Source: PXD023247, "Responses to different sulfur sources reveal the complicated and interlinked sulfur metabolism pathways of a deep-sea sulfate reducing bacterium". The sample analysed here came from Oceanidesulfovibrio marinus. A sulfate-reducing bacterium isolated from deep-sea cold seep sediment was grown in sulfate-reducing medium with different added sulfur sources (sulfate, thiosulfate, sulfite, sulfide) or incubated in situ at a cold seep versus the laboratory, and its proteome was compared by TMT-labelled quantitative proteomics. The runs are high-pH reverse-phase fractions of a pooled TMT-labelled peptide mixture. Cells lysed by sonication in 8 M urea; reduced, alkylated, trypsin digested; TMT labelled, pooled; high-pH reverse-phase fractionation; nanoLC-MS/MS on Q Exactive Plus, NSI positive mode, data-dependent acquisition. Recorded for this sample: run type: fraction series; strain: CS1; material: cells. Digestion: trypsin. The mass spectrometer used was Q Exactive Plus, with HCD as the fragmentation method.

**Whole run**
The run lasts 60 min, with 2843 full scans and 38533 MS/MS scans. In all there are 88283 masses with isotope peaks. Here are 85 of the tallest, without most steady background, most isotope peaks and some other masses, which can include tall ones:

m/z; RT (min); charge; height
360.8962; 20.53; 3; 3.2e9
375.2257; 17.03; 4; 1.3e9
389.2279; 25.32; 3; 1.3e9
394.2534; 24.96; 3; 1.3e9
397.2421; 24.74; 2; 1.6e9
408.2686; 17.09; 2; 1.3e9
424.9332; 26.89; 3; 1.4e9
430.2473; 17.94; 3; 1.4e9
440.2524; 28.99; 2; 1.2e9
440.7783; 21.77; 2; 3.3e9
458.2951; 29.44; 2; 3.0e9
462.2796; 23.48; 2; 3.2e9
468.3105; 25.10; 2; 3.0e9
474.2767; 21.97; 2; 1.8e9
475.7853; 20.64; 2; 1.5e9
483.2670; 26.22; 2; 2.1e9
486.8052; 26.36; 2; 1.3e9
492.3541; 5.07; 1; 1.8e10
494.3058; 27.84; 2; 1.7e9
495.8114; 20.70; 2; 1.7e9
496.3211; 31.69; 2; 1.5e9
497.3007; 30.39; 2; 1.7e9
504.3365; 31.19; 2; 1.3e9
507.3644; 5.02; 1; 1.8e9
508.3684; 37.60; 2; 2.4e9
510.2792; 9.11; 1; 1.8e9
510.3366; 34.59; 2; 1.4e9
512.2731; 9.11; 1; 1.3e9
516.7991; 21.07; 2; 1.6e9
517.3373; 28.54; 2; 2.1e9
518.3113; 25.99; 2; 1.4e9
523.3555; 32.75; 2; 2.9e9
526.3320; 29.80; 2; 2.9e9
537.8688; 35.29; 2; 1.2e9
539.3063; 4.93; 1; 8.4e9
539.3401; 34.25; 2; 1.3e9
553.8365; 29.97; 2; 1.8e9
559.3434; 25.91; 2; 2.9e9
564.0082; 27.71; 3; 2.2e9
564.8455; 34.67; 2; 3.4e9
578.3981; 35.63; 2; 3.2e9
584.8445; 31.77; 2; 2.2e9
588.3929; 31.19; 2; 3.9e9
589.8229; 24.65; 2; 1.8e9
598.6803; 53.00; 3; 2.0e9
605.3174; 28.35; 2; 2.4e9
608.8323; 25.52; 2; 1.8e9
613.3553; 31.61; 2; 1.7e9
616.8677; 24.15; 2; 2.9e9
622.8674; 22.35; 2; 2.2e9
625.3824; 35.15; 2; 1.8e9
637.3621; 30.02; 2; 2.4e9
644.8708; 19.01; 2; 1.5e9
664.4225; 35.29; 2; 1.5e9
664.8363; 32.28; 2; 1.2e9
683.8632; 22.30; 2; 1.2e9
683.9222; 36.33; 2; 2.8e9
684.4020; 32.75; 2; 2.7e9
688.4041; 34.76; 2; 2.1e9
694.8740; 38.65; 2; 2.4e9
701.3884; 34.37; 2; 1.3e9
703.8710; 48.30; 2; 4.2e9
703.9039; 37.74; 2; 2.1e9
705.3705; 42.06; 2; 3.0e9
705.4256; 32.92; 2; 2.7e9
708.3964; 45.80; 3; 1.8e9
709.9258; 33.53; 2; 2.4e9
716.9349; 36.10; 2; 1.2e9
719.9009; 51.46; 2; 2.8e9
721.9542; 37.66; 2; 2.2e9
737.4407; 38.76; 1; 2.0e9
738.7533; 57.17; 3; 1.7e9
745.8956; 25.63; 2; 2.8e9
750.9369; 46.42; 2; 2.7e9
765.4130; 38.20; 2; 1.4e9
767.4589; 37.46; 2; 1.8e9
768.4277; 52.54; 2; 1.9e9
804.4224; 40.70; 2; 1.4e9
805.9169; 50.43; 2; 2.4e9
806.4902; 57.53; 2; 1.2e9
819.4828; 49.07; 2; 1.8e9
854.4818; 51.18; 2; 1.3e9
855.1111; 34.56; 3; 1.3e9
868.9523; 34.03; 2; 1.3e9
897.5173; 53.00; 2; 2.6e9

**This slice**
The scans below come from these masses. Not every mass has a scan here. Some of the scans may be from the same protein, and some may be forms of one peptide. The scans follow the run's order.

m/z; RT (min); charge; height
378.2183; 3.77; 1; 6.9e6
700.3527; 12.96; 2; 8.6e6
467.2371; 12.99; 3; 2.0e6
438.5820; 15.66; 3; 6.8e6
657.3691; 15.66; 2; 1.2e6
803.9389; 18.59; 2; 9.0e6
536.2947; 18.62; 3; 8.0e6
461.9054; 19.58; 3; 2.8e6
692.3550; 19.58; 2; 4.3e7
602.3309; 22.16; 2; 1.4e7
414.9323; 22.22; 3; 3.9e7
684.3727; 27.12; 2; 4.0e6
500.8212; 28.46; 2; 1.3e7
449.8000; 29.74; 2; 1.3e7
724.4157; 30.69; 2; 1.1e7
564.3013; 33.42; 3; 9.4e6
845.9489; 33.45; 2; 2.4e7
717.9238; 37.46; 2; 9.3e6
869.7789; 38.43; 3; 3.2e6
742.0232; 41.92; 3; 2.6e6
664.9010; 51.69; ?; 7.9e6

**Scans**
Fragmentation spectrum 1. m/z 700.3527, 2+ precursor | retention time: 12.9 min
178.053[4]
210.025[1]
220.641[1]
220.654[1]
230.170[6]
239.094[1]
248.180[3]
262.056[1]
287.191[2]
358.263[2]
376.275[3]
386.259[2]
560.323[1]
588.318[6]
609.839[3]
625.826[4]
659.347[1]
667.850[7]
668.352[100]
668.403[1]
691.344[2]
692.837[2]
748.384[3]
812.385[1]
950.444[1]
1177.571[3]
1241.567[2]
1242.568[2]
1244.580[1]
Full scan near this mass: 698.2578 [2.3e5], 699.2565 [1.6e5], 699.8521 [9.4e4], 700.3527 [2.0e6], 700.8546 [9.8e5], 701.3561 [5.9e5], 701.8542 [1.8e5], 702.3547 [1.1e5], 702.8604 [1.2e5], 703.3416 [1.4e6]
Putative peptide: [TMT6plex]-GVSDM[Oxidation]C[Carbamidomethyl]EK[TMT6plex] 90%
Protein: YgeY family selenium metabolism-linked hydrolase (E8L03_05120, A0ABX6NE59)
Peak labels: [(230.170, "whole tag"), (287.191, "b1"), (358.263, "a2"), (376.275, "y1"), (386.259, "b2"), (560.323, "a4"), (588.318, "b4"), (668.352, "precursor-CH4SO 2+"), (691.344, "precursor-H2O 2+"), (748.384, "y4-CH4SO"), (812.385, "y4"), (950.444, "y6-CH4SO")]

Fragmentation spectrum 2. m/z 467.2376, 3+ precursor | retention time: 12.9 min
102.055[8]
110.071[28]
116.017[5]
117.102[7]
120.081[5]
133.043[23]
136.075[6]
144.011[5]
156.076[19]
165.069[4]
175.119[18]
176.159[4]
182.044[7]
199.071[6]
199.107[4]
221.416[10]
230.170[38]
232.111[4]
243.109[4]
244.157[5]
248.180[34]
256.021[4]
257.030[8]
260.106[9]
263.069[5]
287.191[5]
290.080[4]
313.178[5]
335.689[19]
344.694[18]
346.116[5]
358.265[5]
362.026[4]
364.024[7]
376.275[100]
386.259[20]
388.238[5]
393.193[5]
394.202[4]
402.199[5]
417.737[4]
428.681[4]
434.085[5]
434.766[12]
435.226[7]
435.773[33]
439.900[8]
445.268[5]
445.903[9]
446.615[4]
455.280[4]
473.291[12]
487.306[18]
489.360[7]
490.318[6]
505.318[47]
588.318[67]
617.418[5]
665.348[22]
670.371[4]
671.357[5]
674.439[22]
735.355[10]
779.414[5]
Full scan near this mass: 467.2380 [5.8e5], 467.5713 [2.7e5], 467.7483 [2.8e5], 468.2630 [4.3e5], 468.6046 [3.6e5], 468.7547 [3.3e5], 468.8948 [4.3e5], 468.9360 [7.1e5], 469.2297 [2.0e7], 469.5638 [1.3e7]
The same neutral mass as scan 1, at another charge and at about the same time. Recurring here: scan 1's b1, b2, b4 and y1.
Putative peptide: [TMT6plex]-GVSDM[Oxidation]C[Carbamidomethyl]EK[TMT6plex] 99%
Protein: YgeY family selenium metabolism-linked hydrolase (E8L03_05120, A0ABX6NE59)
Peak labels: [(102.055, "imm E"), (133.043, "imm C(cam)"), (230.170, "whole tag"), (244.157, "y2-H2O 2+"), (287.191, "b1"), (358.265, "a2"), (376.275, "y1"), (386.259, "b2"), (445.903, "precursor-CH4SO 3+"), (455.280, "b3-H2O"), (473.291, "b3"), (487.306, "y2-H2O"), (505.318, "y2"), (588.318, "b4"), (665.348, "y3"), (671.357, "b5-CH4SO"), (735.355, "b5")]

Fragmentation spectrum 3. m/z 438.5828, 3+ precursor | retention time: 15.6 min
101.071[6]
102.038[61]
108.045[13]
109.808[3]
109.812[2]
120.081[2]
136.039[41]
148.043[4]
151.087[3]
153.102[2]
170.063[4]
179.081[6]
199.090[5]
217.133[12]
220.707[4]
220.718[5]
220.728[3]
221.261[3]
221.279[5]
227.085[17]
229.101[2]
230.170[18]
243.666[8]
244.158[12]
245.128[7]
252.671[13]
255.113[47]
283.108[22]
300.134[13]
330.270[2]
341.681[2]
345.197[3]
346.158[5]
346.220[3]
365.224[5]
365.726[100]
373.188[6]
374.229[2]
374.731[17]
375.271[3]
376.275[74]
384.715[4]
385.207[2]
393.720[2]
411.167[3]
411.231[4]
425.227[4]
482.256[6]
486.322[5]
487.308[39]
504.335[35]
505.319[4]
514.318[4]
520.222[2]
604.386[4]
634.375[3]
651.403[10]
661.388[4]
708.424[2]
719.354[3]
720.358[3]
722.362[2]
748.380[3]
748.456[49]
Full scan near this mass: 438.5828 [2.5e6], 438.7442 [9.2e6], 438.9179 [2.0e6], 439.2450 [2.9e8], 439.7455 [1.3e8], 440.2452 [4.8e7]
Putative peptide: [TMT6plex]-DHPMVEK[TMT6plex] 95%
Protein: YgeY family selenium metabolism-linked hydrolase (E8L03_05120, A0ABX6NE59)
Peak labels: [(230.170, "whole tag"), (244.158, "y2-H2O 2+"), (345.197, "b1"), (376.275, "y1"), (482.256, "b2"), (487.308, "y2-H2O"), (505.319, "y2"), (604.386, "y3")]

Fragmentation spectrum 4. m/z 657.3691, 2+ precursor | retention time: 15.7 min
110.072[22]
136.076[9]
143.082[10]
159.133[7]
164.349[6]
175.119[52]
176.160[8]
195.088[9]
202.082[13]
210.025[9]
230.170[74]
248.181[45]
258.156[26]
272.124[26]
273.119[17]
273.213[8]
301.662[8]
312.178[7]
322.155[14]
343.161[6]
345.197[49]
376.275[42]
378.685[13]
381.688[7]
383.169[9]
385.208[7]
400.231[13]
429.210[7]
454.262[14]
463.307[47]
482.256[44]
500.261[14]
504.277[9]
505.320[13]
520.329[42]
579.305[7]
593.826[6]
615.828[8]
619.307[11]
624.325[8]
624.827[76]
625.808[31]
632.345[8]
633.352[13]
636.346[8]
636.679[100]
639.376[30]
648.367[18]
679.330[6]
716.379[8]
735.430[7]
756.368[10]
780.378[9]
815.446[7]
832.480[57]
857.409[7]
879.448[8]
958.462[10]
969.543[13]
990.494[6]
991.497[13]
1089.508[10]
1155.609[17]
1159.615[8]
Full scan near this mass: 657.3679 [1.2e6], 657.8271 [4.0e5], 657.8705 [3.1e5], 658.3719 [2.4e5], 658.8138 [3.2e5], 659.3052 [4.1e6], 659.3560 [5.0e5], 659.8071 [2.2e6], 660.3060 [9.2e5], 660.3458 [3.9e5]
Same neutral mass as scan 3, in a different charge state and at about the same time. Shared peaks include that scan's b1, b2, y1 and y2.
Putative peptide: [TMT6plex]-DHPMVEK[TMT6plex] 99%
Protein: YgeY family selenium metabolism-linked hydrolase (E8L03_05120, A0ABX6NE59)
Peak labels: [(110.072, "imm H"), (230.170, "whole tag"), (345.197, "b1"), (376.275, "y1"), (454.262, "a2"), (482.256, "b2"), (505.320, "y2"), (579.305, "b3"), (648.367, "precursor-H2O 2+"), (735.430, "y4"), (815.446, "y5-NH3"), (832.480, "y5"), (969.543, "y6")]

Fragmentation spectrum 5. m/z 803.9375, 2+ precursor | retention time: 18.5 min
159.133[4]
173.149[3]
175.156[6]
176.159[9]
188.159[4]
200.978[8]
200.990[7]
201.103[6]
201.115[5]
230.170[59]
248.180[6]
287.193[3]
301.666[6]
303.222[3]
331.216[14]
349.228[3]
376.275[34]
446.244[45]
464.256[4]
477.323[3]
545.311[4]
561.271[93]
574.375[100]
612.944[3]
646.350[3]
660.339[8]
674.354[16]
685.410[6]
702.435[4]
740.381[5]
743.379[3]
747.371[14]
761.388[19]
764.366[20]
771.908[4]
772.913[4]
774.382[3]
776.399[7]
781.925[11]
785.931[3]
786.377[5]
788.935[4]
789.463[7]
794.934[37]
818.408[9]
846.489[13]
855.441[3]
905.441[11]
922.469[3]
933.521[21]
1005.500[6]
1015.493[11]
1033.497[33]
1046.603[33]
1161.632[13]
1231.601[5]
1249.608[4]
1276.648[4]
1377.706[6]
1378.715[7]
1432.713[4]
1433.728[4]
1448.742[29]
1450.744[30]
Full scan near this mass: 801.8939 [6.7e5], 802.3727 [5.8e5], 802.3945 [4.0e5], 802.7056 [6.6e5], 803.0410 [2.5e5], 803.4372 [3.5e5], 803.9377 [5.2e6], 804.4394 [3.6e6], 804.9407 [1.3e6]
Putative peptide: [TMT6plex]-TDDLSGSQPTK[TMT6plex] 99%
Protein: D-galactarate dehydratase (E8L03_07380, A0ABX6NG70)
Peak labels: [(230.170, "whole tag"), (303.222, "a1"), (331.216, "b1"), (376.275, "y1"), (446.244, "b2"), (477.323, "y2"), (561.271, "b3"), (574.375, "y3"), (674.354, "b4"), (685.410, "y4-NH3"), (702.435, "y4"), (743.379, "b5-H2O"), (761.388, "b5"), (789.463, "y5"), (794.934, "precursor-H2O 2+"), (818.408, "b6"), (846.489, "y6"), (905.441, "b7"), (933.521, "y7"), (1005.500, "a8"), (1015.493, "b8-H2O"), (1033.497, "b8"), (1046.603, "y8"), (1161.632, "y9"), (1231.601, "b10"), (1276.648, "y10")]

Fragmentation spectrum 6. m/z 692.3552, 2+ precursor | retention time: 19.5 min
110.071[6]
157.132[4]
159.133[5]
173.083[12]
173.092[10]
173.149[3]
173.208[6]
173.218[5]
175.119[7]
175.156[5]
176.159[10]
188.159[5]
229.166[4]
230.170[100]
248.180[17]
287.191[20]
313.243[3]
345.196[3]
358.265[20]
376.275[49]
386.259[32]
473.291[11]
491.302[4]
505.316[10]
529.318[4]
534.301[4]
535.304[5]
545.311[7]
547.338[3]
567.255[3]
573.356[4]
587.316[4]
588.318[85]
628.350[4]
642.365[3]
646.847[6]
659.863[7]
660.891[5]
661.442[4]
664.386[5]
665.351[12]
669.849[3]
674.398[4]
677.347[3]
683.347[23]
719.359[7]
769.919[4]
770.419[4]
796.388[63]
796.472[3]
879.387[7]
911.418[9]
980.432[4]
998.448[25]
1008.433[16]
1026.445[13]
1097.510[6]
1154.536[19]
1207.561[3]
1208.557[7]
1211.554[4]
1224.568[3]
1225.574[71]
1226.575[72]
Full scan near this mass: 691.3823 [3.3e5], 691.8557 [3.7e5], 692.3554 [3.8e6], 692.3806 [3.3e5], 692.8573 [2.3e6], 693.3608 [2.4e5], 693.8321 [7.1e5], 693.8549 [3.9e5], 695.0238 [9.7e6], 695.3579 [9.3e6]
Compared with scan 1, this peptide measures about 16.00 Da lighter. The peaks in common include that scan's b1, b2, b4 and y1. Moved by the same mass: scan 1's y4 to 796.388.
Putative peptide: [TMT6plex]-GVSDMC[Carbamidomethyl]EK[TMT6plex] 99%
Protein: YgeY family selenium metabolism-linked hydrolase (E8L03_05120, A0ABX6NE59)
Peak labels: [(230.170, "whole tag"), (287.191, "b1"), (358.265, "a2"), (376.275, "y1"), (386.259, "b2"), (473.291, "b3"), (505.316, "y2"), (588.318, "b4"), (665.351, "y3"), (683.347, "precursor-H2O 2+"), (719.359, "b5"), (796.388, "y4"), (879.387, "b6"), (911.418, "y5"), (980.432, "y6-H2O"), (998.448, "y6"), (1008.433, "b7"), (1097.510, "y7")]

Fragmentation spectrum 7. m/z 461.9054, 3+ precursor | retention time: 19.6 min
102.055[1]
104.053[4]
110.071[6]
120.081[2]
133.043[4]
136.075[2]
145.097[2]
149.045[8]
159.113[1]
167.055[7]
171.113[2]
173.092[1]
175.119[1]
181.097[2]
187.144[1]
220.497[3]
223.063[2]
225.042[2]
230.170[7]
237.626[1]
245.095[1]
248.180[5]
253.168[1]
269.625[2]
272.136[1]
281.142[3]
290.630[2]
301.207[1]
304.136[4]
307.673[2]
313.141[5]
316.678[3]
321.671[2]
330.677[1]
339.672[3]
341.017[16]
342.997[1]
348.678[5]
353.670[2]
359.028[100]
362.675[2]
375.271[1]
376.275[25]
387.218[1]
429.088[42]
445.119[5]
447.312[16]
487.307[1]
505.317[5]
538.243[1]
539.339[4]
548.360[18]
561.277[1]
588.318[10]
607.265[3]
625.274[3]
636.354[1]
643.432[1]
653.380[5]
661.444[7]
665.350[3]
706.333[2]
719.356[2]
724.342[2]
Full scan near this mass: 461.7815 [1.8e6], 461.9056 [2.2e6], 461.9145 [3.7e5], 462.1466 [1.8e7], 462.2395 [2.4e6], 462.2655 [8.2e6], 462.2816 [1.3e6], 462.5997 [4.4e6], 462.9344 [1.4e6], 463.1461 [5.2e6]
Same neutral mass as scan 6, in a different charge state and at about the same time. Recurring here: that scan's b4, b5, y1, y2 and y3.
Putative peptide: [TMT6plex]-GVSDMC[Carbamidomethyl]EK[TMT6plex] 90%
Protein: YgeY family selenium metabolism-linked hydrolase (E8L03_05120, A0ABX6NE59)
Peak labels: [(102.055, "imm E"), (104.053, "imm M"), (133.043, "imm C(cam)"), (230.170, "whole tag"), (376.275, "y1"), (487.307, "y2-H2O"), (505.317, "y2"), (588.318, "b4"), (665.350, "y3"), (719.356, "b5")]

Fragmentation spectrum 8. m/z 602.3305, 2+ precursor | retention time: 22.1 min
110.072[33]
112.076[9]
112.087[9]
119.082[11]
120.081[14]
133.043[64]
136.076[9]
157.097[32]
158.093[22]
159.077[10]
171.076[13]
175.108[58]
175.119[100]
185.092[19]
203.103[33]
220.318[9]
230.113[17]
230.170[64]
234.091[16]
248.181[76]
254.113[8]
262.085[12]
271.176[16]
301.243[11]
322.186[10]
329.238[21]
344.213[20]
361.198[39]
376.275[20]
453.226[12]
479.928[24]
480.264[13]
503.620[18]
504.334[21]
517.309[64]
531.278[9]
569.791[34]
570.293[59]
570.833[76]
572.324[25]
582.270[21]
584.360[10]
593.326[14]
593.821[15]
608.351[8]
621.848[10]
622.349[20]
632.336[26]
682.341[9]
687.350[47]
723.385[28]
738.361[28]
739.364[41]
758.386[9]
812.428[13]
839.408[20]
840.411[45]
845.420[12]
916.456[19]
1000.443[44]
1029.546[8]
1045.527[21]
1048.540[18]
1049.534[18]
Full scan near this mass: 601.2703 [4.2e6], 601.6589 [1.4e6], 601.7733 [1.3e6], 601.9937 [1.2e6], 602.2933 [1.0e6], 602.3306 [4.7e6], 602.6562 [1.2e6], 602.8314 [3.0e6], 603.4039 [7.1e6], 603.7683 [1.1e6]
Putative peptide: [TMT6plex]-NLDDASALR 99%
Protein: tRNA-dihydrouridine synthase (DQK91_19530, A0A6P1ZFG7)
Peak labels: [(112.087, "imm R-NH3"), (158.093, "y1-NH3"), (175.119, "y1"), (230.113, "ASA internal"), (230.170, "whole tag"), (271.176, "y2-NH3"), (344.213, "b1"), (517.309, "y5"), (572.324, "b3"), (593.326, "precursor-H2O 2+"), (593.821, "precursor-NH3 2+"), (632.336, "y6"), (687.350, "b4"), (758.386, "b5"), (845.420, "b6"), (916.456, "b7"), (1029.546, "b8")]

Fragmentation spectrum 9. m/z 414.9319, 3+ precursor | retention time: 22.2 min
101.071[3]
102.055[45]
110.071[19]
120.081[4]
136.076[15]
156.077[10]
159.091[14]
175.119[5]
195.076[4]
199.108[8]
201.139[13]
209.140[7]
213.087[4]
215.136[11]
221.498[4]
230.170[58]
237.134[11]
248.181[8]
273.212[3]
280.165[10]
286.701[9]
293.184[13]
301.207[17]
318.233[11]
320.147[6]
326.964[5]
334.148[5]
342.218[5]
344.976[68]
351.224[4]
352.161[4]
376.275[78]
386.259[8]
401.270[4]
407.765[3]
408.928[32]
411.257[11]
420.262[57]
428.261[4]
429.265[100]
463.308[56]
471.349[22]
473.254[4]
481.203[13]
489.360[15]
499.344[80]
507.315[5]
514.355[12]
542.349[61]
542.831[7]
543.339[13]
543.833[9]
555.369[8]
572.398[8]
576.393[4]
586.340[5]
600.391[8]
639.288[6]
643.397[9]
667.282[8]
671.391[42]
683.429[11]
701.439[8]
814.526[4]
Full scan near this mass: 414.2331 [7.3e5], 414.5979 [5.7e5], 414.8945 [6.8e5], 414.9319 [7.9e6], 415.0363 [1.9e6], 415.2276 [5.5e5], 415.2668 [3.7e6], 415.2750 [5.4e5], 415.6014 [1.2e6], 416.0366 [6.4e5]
Putative peptide: none found

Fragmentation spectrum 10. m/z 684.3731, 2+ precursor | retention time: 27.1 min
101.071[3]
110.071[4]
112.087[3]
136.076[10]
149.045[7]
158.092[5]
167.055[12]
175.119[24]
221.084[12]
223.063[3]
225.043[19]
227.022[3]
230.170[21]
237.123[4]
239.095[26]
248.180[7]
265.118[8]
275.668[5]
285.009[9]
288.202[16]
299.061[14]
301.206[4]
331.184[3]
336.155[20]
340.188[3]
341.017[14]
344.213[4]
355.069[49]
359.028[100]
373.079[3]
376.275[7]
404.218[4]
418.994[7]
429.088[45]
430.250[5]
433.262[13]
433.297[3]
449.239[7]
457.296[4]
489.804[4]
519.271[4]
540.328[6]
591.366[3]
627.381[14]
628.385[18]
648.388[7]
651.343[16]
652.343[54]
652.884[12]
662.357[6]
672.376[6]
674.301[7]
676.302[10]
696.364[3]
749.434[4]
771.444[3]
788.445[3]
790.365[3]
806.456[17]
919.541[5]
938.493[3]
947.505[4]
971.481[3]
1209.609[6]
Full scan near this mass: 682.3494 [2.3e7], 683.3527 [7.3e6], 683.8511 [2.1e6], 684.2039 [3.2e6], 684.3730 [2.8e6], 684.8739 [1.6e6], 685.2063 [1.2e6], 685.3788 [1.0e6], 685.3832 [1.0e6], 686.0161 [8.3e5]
Putative peptide: [TMT6plex]-AELEVTTYGR 90%
Protein: YgeY family selenium metabolism-linked hydrolase (E8L03_05120, A0ABX6NE59)
Peak labels: [(112.087, "imm R-NH3"), (136.076, "imm Y"), (158.092, "y1-NH3"), (175.119, "y1"), (230.170, "whole tag"), (301.206, "b1"), (430.250, "b2"), (672.376, "b4"), (696.364, "y6"), (771.444, "b5"), (938.493, "y8")]

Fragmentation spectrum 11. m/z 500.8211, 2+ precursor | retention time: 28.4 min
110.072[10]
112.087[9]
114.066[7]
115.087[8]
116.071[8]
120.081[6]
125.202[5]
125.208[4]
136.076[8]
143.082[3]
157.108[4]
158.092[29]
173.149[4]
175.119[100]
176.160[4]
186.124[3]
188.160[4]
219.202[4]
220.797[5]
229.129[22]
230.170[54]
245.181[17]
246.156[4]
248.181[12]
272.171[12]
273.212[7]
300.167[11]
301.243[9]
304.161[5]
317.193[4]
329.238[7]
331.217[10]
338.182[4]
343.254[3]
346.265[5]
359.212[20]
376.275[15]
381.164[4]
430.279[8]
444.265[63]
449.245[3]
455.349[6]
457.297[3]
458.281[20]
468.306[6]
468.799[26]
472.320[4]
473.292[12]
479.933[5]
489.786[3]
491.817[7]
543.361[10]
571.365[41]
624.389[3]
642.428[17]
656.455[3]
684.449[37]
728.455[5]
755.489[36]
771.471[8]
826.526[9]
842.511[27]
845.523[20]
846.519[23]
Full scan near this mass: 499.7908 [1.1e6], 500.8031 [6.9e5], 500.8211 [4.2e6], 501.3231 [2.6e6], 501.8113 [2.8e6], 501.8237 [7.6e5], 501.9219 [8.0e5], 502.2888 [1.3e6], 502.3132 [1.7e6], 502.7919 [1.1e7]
Putative peptide: [TMT6plex]-EVLLAAR 99%
Protein: Flagellar assembly protein FliH (DQK91_21540, A0A6P1ZAL5)
Peak labels: [(112.087, "imm R-NH3"), (115.087, "AA-CO internal"), (143.082, "AA internal"), (157.108, "y1-H2O"), (158.092, "y1-NH3"), (175.119, "y1"), (229.129, "y2-NH3"), (230.170, "whole tag"), (246.156, "y2"), (300.167, "y3-NH3"), (317.193, "y3"), (331.217, "a1"), (359.212, "b1"), (430.279, "y4"), (458.281, "b2"), (491.817, "precursor-H2O 2+"), (543.361, "y5"), (571.365, "b3"), (642.428, "y6"), (656.455, "a4"), (684.449, "b4"), (755.489, "b5"), (826.526, "b6")]

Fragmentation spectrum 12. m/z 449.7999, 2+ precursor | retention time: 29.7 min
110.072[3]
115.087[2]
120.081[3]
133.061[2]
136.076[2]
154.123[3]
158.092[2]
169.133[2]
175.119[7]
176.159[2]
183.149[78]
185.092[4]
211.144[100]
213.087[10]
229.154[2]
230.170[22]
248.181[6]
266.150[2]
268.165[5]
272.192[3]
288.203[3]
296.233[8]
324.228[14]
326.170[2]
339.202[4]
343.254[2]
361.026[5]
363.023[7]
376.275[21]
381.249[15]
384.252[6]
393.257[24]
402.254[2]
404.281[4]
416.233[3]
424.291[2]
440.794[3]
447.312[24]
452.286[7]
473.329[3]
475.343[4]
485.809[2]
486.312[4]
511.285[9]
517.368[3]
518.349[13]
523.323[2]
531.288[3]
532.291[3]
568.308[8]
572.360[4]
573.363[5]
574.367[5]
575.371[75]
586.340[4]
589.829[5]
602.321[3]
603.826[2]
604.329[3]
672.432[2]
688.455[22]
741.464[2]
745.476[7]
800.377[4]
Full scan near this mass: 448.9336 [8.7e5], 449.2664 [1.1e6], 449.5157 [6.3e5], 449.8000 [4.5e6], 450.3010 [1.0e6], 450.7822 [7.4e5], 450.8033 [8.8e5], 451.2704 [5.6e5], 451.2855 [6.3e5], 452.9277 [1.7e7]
Putative peptide: LPALGAK[TMT6plex] 45% or LPLAGAK[TMT6plex] 40%
Protein: Methionine synthase (E8L03_04845, A0ABX6NCH0), if the peptide is right
Peak labels for the leading candidate: [(183.149, "a2"), (211.144, "b2"), (230.170, "whole tag"), (339.202, "PALG internal"), (376.275, "y1"), (393.257, "y6 2+"), (424.291, "a5"), (440.794, "precursor-H2O 2+"), (447.312, "y2"), (452.286, "b5"), (523.323, "b6"), (688.455, "y5")]

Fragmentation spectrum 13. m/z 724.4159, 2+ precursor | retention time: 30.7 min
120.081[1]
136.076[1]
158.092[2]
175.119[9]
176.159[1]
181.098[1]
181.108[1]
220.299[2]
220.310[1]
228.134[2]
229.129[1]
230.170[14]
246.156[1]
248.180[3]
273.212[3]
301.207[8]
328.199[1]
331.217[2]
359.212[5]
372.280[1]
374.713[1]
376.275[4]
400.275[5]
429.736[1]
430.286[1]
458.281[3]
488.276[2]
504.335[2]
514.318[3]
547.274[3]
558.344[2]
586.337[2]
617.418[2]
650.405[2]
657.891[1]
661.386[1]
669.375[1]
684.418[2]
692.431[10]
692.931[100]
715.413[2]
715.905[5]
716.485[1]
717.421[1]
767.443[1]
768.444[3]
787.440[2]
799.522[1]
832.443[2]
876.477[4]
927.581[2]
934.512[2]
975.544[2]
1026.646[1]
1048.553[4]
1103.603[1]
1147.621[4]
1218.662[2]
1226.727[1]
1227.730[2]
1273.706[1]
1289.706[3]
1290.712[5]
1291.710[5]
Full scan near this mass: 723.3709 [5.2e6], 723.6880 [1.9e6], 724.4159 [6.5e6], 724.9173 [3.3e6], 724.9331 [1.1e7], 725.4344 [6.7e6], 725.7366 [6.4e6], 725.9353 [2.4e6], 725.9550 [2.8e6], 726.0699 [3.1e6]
Putative peptide: [TMT6plex]-AVNFSQVQVAR 99%
Protein: Methionine synthase (E8L03_04845, A0ABX6NCH0)
Peak labels: [(120.081, "imm F"), (158.092, "y1-NH3"), (175.119, "y1"), (229.129, "y2-NH3"), (230.170, "whole tag"), (246.156, "y2"), (273.212, "a1"), (301.207, "b1"), (328.199, "y3-NH3"), (372.280, "a2"), (400.275, "b2"), (514.318, "b3"), (661.386, "b4"), (715.413, "precursor-H2O 2+"), (715.905, "precursor-NH3 2+"), (787.440, "y7"), (876.477, "b6"), (934.512, "y8"), (975.544, "b7"), (1048.553, "y9"), (1103.603, "b8"), (1147.621, "y10"), (1273.706, "b10")]

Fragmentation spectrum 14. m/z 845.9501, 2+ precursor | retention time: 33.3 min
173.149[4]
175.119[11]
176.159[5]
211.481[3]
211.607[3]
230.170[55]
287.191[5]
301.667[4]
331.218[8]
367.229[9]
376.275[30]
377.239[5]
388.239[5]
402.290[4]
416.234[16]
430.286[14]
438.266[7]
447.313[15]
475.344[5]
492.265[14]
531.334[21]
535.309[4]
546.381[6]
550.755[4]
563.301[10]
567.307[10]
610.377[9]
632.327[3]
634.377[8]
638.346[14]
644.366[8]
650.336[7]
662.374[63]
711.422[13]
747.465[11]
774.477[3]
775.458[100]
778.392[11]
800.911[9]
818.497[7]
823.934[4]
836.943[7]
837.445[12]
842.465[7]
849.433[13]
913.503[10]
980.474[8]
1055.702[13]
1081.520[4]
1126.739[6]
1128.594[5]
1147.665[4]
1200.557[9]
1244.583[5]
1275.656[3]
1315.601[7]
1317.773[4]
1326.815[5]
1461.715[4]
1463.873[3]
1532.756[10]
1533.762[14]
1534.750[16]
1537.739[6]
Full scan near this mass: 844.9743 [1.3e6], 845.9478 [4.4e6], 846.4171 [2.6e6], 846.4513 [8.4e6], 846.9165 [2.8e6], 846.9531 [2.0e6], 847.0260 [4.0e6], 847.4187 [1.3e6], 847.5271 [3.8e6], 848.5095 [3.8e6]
Putative peptide: [TMT6plex]-GEFSQAMTYAK[TMT6plex] 99%
Protein: Methionine synthase (E8L03_04845, A0ABX6NCH0)
Peak labels: [(230.170, "whole tag"), (287.191, "b1"), (376.275, "y1"), (388.239, "a2"), (416.234, "b2"), (430.286, "y2-NH3"), (447.313, "y2"), (535.309, "a3"), (563.301, "b3"), (610.377, "y3"), (632.327, "b4-H2O"), (650.336, "b4"), (711.422, "y4"), (778.392, "b5"), (836.943, "precursor-H2O 2+"), (837.445, "precursor-NH3 2+"), (842.465, "y5"), (849.433, "b6"), (913.503, "y6"), (980.474, "b7"), (1081.520, "b8"), (1128.594, "y8"), (1244.583, "b9"), (1275.656, "y9"), (1315.601, "b10")]

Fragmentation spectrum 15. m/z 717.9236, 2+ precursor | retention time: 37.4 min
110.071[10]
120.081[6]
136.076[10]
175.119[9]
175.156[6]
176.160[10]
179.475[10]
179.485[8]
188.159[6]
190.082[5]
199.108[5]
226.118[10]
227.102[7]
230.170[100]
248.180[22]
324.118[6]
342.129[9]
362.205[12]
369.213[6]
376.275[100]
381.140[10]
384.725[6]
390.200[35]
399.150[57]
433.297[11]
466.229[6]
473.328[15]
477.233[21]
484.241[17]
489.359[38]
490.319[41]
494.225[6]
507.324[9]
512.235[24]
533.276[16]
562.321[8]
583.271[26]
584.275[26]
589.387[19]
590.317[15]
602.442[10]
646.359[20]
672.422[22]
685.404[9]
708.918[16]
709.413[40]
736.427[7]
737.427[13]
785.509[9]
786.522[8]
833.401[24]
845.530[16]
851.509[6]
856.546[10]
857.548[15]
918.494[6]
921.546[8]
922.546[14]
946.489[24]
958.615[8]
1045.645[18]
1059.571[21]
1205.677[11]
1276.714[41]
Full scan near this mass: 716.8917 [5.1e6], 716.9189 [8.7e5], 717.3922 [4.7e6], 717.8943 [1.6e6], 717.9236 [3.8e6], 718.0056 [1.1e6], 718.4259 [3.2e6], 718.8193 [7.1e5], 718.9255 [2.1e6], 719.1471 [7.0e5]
Putative peptide: [TMT6plex]-C[Carbamidomethyl]SIENIIK[TMT6plex] 99%
Protein: YgeY family selenium metabolism-linked hydrolase (E8L03_05120, A0ABX6NE59)
Peak labels: [(230.170, "whole tag"), (362.205, "a1"), (376.275, "y1"), (390.200, "b1"), (477.233, "b2"), (489.359, "y2"), (562.321, "a3"), (590.317, "b3"), (602.442, "y3"), (708.918, "precursor-H2O 2+"), (709.413, "precursor-NH3 2+"), (833.401, "b5"), (845.530, "y5"), (918.494, "a6"), (946.489, "b6"), (958.615, "y6"), (1045.645, "y7"), (1059.571, "b7")]

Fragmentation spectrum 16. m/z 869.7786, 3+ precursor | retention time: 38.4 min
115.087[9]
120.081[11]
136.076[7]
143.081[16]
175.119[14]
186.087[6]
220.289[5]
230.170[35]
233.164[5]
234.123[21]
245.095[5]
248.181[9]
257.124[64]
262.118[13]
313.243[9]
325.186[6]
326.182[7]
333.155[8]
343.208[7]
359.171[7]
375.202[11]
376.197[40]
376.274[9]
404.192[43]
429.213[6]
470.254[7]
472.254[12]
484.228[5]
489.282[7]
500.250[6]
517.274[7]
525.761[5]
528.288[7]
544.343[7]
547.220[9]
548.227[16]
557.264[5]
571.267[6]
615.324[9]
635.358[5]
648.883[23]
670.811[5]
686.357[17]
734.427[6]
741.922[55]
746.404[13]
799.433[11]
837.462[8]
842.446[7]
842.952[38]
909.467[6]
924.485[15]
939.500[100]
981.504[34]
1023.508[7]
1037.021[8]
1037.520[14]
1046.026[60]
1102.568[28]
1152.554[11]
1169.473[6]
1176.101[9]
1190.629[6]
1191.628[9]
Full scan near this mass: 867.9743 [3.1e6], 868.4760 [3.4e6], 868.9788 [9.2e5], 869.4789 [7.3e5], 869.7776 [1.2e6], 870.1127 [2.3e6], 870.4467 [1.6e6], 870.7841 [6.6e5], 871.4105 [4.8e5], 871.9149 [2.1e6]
Putative peptide: AANFIENYSDWK[TMT6plex]PGVASGGAPAR 99%
Protein: Methionine synthase (E8L03_04845, A0ABX6NCH0)
Peak labels: [(115.087, "a2"), (120.081, "imm F"), (136.076, "imm Y"), (143.081, "b2"), (175.119, "y1"), (186.087, "AN internal"), (230.170, "whole tag"), (234.123, "NF-CO internal"), (257.124, "b3"), (262.118, "NF internal"), (325.186, "PGVA internal"), (326.182, "y3-NH3"), (333.155, "ANF internal"), (343.208, "y3"), (375.202, "NFI internal"), (376.197, "a4"), (404.192, "b4"), (470.254, "y11 2+"), (489.282, "a5"), (500.250, "b5-NH3"), (517.274, "b5"), (528.288, "y6"), (544.343, "WK[TMT6plex] internal"), (615.324, "y7"), (648.883, "y12 2+"), (686.357, "y8"), (741.922, "y13 2+"), (746.404, "SDWK[TMT6plex] internal"), (799.433, "y14 2+"), (842.446, "y10"), (842.952, "y15 2+"), (924.485, "y16 2+"), (939.500, "y11"), (981.504, "y17 2+"), (1037.021, "y18-H2O 2+"), (1037.520, "y18-NH3 2+"), (1046.026, "y18 2+"), (1102.568, "y19 2+"), (1176.101, "y20 2+")]

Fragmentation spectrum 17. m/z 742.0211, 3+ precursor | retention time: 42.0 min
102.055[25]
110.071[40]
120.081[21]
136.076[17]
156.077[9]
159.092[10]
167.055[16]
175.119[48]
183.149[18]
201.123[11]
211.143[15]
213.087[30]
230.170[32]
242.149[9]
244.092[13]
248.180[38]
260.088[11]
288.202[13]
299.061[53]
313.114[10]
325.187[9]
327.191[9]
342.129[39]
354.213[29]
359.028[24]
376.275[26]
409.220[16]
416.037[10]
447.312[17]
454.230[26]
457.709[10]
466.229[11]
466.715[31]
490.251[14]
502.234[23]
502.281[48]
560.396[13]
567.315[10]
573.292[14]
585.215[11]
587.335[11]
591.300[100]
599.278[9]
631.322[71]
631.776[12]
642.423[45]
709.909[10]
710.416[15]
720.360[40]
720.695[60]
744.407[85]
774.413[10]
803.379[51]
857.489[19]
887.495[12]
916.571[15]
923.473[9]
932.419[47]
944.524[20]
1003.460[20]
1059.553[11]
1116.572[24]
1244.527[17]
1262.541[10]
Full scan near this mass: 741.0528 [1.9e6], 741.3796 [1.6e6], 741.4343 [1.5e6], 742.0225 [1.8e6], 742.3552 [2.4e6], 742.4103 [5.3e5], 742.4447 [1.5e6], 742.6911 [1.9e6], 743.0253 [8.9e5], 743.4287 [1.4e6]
Putative peptide: unidentified

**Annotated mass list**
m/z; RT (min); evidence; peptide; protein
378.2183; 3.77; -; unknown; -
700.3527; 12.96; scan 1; [TMT6plex]-GVSDM[Oxidation]C[Carbamidomethyl]EK[TMT6plex]; YgeY family selenium metabolism-linked hydrolase (A0ABX6NE59)
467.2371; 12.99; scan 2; [TMT6plex]-GVSDM[Oxidation]C[Carbamidomethyl]EK[TMT6plex]; YgeY family selenium metabolism-linked hydrolase (A0ABX6NE59)
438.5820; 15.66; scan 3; [TMT6plex]-DHPMVEK[TMT6plex]; YgeY family selenium metabolism-linked hydrolase (A0ABX6NE59)
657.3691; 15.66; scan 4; [TMT6plex]-DHPMVEK[TMT6plex]; YgeY family selenium metabolism-linked hydrolase (A0ABX6NE59)
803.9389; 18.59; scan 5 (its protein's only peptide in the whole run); [TMT6plex]-TDDLSGSQPTK[TMT6plex]; D-galactarate dehydratase (A0ABX6NG70) (rests on one peptide)
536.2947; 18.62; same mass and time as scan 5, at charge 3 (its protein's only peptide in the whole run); [TMT6plex]-TDDLSGSQPTK[TMT6plex]; D-galactarate dehydratase (A0ABX6NG70) (rests on one peptide)
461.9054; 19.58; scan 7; [TMT6plex]-GVSDMC[Carbamidomethyl]EK[TMT6plex]; YgeY family selenium metabolism-linked hydrolase (A0ABX6NE59)
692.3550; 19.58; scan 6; [TMT6plex]-GVSDMC[Carbamidomethyl]EK[TMT6plex]; YgeY family selenium metabolism-linked hydrolase (A0ABX6NE59)
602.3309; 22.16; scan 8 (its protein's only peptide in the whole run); [TMT6plex]-NLDDASALR; tRNA-dihydrouridine synthase (A0A6P1ZFG7) (rests on one peptide)
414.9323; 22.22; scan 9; unknown; -
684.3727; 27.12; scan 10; [TMT6plex]-AELEVTTYGR; YgeY family selenium metabolism-linked hydrolase (A0ABX6NE59)
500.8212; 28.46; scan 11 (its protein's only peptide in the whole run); [TMT6plex]-EVLLAAR; Flagellar assembly protein FliH (A0A6P1ZAL5) (rests on one peptide)
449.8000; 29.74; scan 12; LPALGAK[TMT6plex] (only a guess); Methionine synthase (A0ABX6NCH0), if the peptide is right
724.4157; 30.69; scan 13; [TMT6plex]-AVNFSQVQVAR; Methionine synthase (A0ABX6NCH0)
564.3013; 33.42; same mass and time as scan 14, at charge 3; [TMT6plex]-GEFSQAMTYAK[TMT6plex]; Methionine synthase (A0ABX6NCH0)
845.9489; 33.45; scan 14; [TMT6plex]-GEFSQAMTYAK[TMT6plex]; Methionine synthase (A0ABX6NCH0)
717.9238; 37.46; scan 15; [TMT6plex]-C[Carbamidomethyl]SIENIIK[TMT6plex]; YgeY family selenium metabolism-linked hydrolase (A0ABX6NE59)
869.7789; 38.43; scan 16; AANFIENYSDWK[TMT6plex]PGVASGGAPAR; Methionine synthase (A0ABX6NCH0)
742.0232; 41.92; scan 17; unknown; -
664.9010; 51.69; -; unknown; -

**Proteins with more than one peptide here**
- Scans 1, 2, 3, 4, 6, 7, 10 and 15: 4 peptides of YgeY family selenium metabolism-linked hydrolase (E8L03_05120, A0ABX6NE59). These scans cover residues 189-198, 310-317, 327-333 and 385-392 of its 406 residues.
- Scans 13, 14 and 16: 3 peptides of Methionine synthase (E8L03_04845, A0ABX6NCH0). These scans cover residues 62-72, 321-331 and 549-571 of its 791 residues. Scan 12 may belong here too.